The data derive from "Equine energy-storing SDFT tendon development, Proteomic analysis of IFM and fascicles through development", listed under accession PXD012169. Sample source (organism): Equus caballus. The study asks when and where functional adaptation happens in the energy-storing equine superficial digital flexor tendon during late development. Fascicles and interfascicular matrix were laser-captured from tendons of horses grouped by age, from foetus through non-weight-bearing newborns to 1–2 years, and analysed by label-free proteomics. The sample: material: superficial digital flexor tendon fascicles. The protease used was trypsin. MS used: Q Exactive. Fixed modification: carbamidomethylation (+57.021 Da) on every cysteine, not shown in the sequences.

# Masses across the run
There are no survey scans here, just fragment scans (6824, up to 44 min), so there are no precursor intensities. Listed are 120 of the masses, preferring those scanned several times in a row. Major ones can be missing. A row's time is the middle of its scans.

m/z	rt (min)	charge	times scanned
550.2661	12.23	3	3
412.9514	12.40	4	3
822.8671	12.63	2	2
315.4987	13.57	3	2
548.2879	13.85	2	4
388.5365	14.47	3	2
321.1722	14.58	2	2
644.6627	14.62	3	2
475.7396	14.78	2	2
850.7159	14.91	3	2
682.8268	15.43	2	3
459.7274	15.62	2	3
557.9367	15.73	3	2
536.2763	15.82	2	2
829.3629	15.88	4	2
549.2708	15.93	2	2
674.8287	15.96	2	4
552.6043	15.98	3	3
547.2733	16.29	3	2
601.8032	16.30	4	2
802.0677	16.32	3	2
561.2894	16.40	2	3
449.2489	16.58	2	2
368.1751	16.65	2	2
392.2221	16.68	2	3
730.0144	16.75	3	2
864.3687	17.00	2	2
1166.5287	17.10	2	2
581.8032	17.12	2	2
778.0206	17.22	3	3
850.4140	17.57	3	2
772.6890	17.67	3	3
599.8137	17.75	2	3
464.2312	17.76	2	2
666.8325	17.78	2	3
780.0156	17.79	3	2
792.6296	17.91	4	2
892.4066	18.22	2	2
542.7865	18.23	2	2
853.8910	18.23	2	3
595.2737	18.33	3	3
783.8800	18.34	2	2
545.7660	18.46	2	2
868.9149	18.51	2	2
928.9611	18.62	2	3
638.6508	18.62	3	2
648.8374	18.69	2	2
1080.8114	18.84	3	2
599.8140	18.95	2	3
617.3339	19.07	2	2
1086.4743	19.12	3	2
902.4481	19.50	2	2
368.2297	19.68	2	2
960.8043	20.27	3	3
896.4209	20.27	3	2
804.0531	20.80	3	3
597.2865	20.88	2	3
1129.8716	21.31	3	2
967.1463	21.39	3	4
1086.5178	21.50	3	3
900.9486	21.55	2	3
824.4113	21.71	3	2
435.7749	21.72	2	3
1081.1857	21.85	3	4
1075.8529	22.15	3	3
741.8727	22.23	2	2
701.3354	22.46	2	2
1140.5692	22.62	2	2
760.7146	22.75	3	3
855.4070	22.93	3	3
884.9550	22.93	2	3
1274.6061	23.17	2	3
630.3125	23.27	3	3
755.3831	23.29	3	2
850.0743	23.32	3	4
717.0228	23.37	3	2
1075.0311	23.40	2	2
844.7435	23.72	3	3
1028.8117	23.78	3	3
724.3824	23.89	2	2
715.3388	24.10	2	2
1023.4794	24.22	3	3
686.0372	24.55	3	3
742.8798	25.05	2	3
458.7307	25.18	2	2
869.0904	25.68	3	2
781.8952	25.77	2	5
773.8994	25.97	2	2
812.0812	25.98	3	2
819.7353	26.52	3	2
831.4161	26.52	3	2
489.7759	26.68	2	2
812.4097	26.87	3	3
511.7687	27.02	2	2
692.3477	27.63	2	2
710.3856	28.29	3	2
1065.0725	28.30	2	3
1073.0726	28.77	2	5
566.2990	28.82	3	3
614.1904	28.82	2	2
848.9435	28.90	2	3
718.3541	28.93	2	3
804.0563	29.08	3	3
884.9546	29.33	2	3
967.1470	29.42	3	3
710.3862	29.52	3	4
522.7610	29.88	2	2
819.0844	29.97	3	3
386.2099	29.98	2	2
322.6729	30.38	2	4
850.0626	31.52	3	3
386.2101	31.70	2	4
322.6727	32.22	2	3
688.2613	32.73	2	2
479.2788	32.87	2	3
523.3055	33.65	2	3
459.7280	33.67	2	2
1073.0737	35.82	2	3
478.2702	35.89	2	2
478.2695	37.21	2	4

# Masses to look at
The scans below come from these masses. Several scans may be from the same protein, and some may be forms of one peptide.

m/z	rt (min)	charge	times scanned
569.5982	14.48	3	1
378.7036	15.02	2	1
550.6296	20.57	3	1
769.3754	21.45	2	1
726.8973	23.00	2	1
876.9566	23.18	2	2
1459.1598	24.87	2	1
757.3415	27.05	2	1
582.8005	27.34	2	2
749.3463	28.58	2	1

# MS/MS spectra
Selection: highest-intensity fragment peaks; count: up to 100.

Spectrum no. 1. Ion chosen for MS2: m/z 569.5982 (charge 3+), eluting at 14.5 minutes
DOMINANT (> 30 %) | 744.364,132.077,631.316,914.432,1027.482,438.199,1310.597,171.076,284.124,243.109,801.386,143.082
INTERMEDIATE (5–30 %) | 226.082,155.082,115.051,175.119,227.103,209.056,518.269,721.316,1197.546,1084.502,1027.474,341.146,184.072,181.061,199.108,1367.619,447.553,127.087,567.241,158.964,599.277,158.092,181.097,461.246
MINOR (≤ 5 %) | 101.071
Possible identities:
1) NQP[Oxidation]GPP[Oxidation]GP[Oxidation]P[Oxidation]GP[Oxidation]P[Oxidation]GSAGAR | likely
2) NQPGP[Oxidation]P[Oxidation]GP[Oxidation]P[Oxidation]GP[Oxidation]P[Oxidation]GSAGAR | long shot
Peak assignments (first sequence): 101.071 imm. Q, 127.087 internal GP-CO, 143.082 internal P[Oxidation]G-CO, 155.082 internal GP, 158.092 y1-NH3, 171.076 internal P[Oxidation]G, 175.119 y1, 199.108 internal P[Oxidation]P[Oxidation]-CO, 226.082 b2-NH3, 227.103 internal P[Oxidation]P[Oxidation], 243.109 b2, 284.124 internal P[Oxidation]GP[Oxidation], 341.146 internal GP[Oxidation]P[Oxidation]G, 438.199 internal P[Oxidation]GPP[Oxidation]G, 461.246 y5, 518.269 y6, 567.241 internal P[Oxidation]GP[Oxidation]P[Oxidation]GP[Oxidation], 599.277 y13^2, 631.316 y7, 744.364 y8, 801.386 y9, 914.432 y10, 1027.482 y11, 1084.502 y12, 1197.546 y13

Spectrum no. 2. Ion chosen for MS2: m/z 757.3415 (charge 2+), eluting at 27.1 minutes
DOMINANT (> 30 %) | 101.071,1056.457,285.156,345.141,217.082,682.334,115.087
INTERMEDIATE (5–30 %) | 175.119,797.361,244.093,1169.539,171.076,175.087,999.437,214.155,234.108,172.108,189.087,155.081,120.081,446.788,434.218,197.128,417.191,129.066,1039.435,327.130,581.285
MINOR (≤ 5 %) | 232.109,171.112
Possible identities:
1) TDQIGW[Oxidation]DTFCVR | very likely
Peak assignments: 101.071 imm. Q, 120.081 imm. F, 171.112 internal IG, 175.119 y1, 189.087 a2, 217.082 b2, 244.093 internal DQ, 327.130 b3-H2O, 345.141 b3, 417.191 y3-NH3, 434.218 y3, 581.285 y4, 682.334 y5, 797.361 y6, 999.437 y7, 1039.435 y8-NH3, 1056.457 y8, 1169.539 y9

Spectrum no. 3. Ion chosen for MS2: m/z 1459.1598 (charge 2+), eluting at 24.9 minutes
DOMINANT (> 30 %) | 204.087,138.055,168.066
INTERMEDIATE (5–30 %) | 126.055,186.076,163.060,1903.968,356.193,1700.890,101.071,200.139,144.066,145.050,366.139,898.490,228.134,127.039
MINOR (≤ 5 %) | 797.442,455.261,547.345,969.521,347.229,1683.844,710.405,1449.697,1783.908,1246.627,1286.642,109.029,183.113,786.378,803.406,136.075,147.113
Possible identities:
1) NLQVYN[Glycan:HexNAc2Hex5]ATSYSLTVK | very likely
Peak assignments: 101.071 imm. Q, 136.075 imm. Y, 138.055 oxonium HexNAc fragment, 144.066 oxonium HexNAc fragment, 147.113 y1, 168.066 oxonium HexNAc-2H2O, 186.076 oxonium HexNAc-H2O, 200.139 a2, 204.087 oxonium HexNAc, 228.134 b2, 347.229 y3, 356.193 b3, 366.139 oxonium HexHexNAc, 455.261 b4, 547.345 y5, 710.405 y6, 786.378 b7-NH3, 797.442 y7, 803.406 b7, 898.490 y8, 969.521 y9, 1246.627 y11, 1700.890 Y0, 1903.968 Y1

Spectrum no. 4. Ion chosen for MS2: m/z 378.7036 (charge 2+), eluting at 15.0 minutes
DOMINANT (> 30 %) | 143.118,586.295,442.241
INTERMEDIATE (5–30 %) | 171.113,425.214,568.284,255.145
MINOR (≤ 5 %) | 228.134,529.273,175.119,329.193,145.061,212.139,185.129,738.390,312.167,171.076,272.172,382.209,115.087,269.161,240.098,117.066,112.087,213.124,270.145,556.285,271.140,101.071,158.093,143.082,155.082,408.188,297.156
Possible identities:
1) GIGSP[Oxidation]GPR | very likely
Peak assignments: 112.087 imm. R-NH3, 117.066 internal GS-CO, 143.082 internal P[Oxidation]G-CO, 143.118 a2, 145.061 internal GS, 155.082 internal GP, 158.093 y1-NH3, 171.076 internal P[Oxidation]G, 171.113 b2, 175.119 y1, 228.134 b3, 255.145 y2-NH3, 272.172 y2, 297.156 b4-H2O, 312.167 y3-NH3, 329.193 y3, 425.214 y4-NH3, 442.241 y4, 529.273 y5, 568.284 y6-H2O, 586.295 y6

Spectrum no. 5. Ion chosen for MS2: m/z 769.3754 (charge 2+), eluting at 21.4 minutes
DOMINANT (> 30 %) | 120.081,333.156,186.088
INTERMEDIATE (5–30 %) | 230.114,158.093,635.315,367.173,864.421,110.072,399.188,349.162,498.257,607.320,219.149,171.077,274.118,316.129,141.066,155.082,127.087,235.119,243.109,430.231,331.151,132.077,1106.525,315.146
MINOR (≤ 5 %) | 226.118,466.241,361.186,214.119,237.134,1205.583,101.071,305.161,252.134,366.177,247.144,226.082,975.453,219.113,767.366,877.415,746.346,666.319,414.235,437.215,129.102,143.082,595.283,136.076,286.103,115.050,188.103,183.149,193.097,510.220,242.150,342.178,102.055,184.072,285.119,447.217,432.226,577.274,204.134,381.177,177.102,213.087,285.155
Possible identities:
1) NAFVNQPTAEVHPN | near certain
Peak assignments: 101.071 imm. Q, 102.055 imm. E, 110.072 imm. H, 115.050 y1-H2O, 120.081 imm. F, 158.093 a2, 186.088 b2, 213.087 y2-NH3, 214.119 internal VN, 219.113 internal AF, 219.149 internal FV-CO, 226.118 internal QP, 230.114 y2, 235.119 internal HP, 237.134 internal VH, 243.109 internal NQ, 247.144 internal FV, 305.161 a3, 315.146 b3-H2O, 316.129 b3-NH3, 333.156 b3, 342.178 internal VNQ, 349.162 y3-H2O, 361.186 internal FVN, 366.177 internal EVH, 367.173 y3, 399.188 internal PTAE, 432.226 b4, 437.215 internal AEVH, 466.241 y4, 498.257 internal PTAEV, 577.274 y5-H2O, 595.283 y5, 635.315 internal PTAEVH, 666.319 y6, 767.366 y7, 864.421 y8, 975.453 y9-NH3, 1106.525 y10, 1205.583 y11

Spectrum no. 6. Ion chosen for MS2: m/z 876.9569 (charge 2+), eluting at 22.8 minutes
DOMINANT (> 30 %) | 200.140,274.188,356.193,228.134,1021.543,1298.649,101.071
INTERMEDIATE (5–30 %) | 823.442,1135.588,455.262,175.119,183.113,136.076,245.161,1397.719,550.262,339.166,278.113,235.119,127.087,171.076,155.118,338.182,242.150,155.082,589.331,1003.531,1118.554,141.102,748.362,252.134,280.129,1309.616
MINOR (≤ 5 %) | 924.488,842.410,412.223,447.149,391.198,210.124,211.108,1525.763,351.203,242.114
Possible identities:
1) NIQVYNPTPHSLDVR | near certain
Peak assignments: 101.071 imm. Q, 136.076 imm. Y, 175.119 y1, 200.140 a2, 210.124 b2-H2O, 211.108 b2-NH3, 228.134 b2, 235.119 internal PH, 242.150 internal IQ, 274.188 y2, 278.113 internal YN, 338.182 b3-H2O, 339.166 b3-NH3, 356.193 b3, 391.198 internal QVY, 412.223 y7^2, 455.262 b4, 550.262 internal PHSLD, 589.331 y5, 823.442 y7, 924.488 y8, 1003.531 y9-H2O, 1021.543 y9, 1118.554 y10-NH3, 1135.588 y10, 1298.649 y11, 1397.719 y12

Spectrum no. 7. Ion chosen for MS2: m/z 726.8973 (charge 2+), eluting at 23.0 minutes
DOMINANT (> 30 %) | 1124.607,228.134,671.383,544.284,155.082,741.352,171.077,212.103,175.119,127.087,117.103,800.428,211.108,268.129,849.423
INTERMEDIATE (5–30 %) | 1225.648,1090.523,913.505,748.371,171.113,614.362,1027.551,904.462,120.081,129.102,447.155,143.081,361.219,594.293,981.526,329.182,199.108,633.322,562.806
Possible identities:
1) VQTPNLEGPGVSVR | near certain
Peak assignments: 127.087 internal GP-CO, 155.082 internal GP, 171.113 internal TP-CO, 175.119 y1, 199.108 internal TP, 211.108 b2-NH3, 212.103 internal PN, 228.134 b2, 329.182 b3, 361.219 y3, 562.806 y11^2, 614.362 y6, 671.383 y7, 800.428 y8, 913.505 y9, 1027.551 y10, 1124.607 y11, 1225.648 y12

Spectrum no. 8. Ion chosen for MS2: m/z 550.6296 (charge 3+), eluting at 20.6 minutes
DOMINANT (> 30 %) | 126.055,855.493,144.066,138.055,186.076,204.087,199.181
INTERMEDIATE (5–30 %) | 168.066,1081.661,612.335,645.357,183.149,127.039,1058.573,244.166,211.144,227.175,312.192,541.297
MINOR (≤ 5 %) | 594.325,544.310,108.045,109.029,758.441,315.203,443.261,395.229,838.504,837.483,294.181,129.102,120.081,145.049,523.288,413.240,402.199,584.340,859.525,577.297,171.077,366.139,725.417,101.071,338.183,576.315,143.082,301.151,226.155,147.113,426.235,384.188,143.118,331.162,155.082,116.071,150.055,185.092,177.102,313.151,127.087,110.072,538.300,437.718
Possible identities:
1) LIPLTTQAPK, carrying O-linked sugar of composition HexNAc2Hex1 (+568.212 Da) at an undetermined site | very likely
Peak assignments: 101.071 imm. Q, 129.102 y1-H2O, 138.055 oxonium HexNAc fragment, 144.066 oxonium HexNAc fragment, 147.113 y1, 168.066 oxonium HexNAc-2H2O, 183.149 internal IP-CO, 186.076 oxonium HexNAc-H2O, 199.181 a2, 204.087 oxonium HexNAc, 211.144 internal IP, 226.155 y2-H2O, 227.175 b2, 244.166 y2, 294.181 internal PLT-H2O, 301.151 internal TQA, 312.192 internal PLT, 313.151 internal TTQ-H2O, 315.203 y3, 331.162 internal TTQ, 366.139 oxonium HexHexNAc, 402.199 internal TTQA, 413.240 internal PLTT, 426.235 y4-NH3, 443.261 y4, 541.297 internal PLTTQ, 544.310 y5, 612.335 internal PLTTQA, 645.357 y6, 758.441 y7, 837.483 y8-H2O, 838.504 b8, 855.493 y8, 1081.661 Y0

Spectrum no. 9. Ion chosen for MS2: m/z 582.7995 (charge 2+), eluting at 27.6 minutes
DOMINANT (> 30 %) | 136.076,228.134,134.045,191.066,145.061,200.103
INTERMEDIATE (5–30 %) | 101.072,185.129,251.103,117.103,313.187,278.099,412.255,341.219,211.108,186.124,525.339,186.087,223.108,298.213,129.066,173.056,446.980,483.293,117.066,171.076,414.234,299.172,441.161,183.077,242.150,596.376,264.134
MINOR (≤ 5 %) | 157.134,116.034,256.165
Possible identities:
1) VQIALAQYSGD | near certain
Peak assignments: 101.072 imm. Q, 116.034 y1-H2O, 117.066 internal SG-CO, 134.045 y1, 136.076 imm. Y, 145.061 internal SG, 157.134 internal IA-CO, 173.056 y2-H2O, 185.129 internal IA, 191.066 y2, 200.103 internal AQ, 211.108 b2-NH3, 223.108 internal YS-CO, 228.134 b2, 242.150 internal QI, 251.103 internal YS, 256.165 internal ALA, 278.099 y3, 298.213 internal IAL, 313.187 internal QIA, 341.219 b3, 412.255 b4, 441.161 y4, 525.339 b5, 596.376 b6

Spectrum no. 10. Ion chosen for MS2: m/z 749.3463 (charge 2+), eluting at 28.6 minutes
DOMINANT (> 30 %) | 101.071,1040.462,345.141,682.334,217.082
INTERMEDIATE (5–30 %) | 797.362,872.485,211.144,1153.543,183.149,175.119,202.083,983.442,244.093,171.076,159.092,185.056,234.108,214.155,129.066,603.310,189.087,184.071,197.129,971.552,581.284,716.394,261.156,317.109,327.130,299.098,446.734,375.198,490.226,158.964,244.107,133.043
Compared with scan 2, the neutral mass is about 15.99 Da lighter. Shared peaks include scan 2's b2, b3, y1, y4, y5 and y6. Moved by the same mass: that scan's y7 to 983.442, y8 to 1040.462, y9 to 1153.543.
Possible identities:
1) TDQIGWDTFCVR | near certain
Peak assignments: 101.071 imm. Q, 133.043 imm. C(cam), 159.092 imm. W, 175.119 y1, 189.087 a2, 217.082 b2, 244.093 internal DQ, 244.107 internal GW, 327.130 b3-H2O, 345.141 b3, 581.284 y4, 682.334 y5, 797.362 y6, 983.442 y7, 1040.462 y8, 1153.543 y9

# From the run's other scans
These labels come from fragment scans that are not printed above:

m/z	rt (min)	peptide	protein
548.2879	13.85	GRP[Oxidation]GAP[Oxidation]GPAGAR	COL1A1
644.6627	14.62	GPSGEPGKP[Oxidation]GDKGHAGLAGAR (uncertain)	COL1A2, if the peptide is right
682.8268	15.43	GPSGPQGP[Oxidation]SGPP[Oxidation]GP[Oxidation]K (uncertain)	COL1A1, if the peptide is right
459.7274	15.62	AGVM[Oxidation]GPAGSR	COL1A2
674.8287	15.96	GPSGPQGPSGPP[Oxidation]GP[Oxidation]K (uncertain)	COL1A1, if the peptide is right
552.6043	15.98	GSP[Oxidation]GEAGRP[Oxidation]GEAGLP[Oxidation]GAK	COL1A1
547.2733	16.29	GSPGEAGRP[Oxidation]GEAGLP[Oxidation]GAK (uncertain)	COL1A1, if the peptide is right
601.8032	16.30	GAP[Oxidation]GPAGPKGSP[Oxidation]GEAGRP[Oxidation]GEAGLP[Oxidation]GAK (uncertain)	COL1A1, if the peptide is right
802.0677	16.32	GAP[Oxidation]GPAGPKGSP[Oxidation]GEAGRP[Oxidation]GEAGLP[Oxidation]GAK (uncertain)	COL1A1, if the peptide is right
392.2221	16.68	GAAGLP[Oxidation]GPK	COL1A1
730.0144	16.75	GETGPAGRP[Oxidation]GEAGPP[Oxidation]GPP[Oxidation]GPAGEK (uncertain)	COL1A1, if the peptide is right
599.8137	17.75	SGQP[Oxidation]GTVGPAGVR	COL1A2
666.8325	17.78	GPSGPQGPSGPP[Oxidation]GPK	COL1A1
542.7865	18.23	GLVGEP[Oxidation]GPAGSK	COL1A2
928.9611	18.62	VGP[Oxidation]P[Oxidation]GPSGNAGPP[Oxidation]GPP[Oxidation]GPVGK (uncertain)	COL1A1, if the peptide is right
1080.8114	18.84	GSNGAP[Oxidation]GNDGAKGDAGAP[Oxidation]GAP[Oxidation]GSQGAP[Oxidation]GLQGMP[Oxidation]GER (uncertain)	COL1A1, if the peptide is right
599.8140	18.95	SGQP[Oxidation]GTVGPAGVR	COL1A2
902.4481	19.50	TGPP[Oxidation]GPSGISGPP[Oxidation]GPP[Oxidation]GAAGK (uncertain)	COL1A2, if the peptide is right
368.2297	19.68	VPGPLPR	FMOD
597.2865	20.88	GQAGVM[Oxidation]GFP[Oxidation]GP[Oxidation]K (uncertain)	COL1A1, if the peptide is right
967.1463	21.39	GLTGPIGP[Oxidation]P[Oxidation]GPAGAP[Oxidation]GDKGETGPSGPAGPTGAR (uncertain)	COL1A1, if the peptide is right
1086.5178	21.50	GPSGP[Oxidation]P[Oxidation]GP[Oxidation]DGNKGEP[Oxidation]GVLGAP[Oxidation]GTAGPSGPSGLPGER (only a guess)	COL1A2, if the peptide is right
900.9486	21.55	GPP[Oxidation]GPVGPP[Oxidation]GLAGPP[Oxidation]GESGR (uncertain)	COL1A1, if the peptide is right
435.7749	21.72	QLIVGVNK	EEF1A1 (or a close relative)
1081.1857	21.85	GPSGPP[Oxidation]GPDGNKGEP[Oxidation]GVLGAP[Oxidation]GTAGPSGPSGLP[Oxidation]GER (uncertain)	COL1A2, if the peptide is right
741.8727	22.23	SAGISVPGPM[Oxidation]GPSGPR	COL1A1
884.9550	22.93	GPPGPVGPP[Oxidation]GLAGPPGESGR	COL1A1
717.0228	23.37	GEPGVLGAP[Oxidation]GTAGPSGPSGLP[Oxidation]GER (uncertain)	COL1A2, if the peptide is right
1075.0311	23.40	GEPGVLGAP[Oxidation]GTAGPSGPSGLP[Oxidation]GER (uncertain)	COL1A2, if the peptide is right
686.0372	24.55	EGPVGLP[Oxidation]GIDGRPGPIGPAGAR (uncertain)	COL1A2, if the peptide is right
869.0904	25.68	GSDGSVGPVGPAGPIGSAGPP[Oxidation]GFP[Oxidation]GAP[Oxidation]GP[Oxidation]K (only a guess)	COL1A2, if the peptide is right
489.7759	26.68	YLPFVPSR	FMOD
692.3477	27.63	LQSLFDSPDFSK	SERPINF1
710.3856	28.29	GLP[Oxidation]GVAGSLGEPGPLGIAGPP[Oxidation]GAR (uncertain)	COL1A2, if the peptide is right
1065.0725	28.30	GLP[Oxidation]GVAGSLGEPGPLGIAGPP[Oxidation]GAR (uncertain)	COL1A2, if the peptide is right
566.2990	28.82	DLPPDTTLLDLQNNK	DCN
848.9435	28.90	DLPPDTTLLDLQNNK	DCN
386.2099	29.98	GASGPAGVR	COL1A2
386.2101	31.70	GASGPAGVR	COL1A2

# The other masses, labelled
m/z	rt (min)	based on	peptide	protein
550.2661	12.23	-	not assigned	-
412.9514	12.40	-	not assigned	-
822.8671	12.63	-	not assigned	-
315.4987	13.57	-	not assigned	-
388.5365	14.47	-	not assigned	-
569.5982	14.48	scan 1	NQP[Oxidation]GPP[Oxidation]GP[Oxidation]P[Oxidation]GP[Oxidation]P[Oxidation]GSAGAR (site uncertain)	COL12A1
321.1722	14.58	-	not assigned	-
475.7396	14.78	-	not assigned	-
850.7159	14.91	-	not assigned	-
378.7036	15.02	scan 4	GIGSP[Oxidation]GPR	COL12A1
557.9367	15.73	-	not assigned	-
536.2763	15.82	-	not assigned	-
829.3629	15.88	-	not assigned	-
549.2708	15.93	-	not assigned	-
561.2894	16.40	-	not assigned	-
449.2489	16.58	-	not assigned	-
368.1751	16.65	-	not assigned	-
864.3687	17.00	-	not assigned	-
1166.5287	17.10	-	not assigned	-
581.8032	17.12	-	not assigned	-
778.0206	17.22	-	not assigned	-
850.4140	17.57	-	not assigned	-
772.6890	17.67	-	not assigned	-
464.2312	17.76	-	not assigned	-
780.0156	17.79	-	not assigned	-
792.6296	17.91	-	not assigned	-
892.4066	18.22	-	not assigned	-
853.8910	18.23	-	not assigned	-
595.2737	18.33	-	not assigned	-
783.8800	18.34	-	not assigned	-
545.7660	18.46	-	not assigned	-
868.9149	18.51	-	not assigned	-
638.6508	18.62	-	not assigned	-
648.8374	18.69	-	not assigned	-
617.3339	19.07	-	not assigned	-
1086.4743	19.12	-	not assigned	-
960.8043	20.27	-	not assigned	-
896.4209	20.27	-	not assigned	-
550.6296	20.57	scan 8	LIPLTTQAPK + O-linked sugar of composition HexNAc2Hex1 (+568.212 Da) (site open)	COL12A1
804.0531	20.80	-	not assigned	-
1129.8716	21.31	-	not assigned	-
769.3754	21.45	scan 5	NAFVNQPTAEVHPN	COL12A1
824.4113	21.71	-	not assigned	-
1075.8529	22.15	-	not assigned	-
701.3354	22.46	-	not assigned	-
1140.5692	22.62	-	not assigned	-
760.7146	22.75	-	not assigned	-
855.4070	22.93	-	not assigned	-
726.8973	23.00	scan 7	VQTPNLEGPGVSVR	COL12A1
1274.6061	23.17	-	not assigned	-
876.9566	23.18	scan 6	NIQVYNPTPHSLDVR	COL12A1
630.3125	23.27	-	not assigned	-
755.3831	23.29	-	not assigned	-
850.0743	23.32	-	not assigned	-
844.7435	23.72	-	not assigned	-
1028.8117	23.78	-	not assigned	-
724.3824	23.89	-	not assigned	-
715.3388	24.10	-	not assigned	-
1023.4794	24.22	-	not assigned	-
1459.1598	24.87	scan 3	NLQVYN[Glycan:HexNAc2Hex5]ATSYSLTVK	COL12A1
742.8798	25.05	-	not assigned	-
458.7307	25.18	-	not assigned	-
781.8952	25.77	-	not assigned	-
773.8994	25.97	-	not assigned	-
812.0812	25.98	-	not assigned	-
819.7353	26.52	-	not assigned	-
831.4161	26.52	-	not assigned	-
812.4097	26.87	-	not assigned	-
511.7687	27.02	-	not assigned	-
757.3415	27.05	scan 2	TDQIGW[Oxidation]DTFCVR	COL12A1
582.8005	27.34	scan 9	VQIALAQYSGD	COL12A1
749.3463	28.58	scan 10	TDQIGWDTFCVR	COL12A1
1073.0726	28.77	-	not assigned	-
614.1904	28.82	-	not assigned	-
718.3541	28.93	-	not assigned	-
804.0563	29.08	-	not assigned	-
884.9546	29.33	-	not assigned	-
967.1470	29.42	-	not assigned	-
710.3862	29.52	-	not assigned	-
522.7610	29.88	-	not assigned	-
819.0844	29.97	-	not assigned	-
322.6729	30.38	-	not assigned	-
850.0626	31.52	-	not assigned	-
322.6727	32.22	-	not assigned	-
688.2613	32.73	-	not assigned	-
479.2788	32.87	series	likely a PEG-type polymer or detergent, in a series with steps of C2H4O	-
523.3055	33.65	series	likely a PEG-type polymer or detergent, in a series with steps of C2H4O	-
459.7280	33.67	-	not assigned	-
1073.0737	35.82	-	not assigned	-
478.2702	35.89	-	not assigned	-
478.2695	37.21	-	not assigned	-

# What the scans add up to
- Scans 1, 2, 3, 4, 5, 6, 7, 8, 9 and 10: 9 peptides of Collagen alpha-1(XII) chain (COL12A1, A0A3Q2HPX3). These scans cover residues 1236-1246, 1746-1755, 1760-1774, 1941-1955, 2214-2225, 2276-2289, 2560-2573, 2941-2958 and 2992-2999 of its 3120 residues.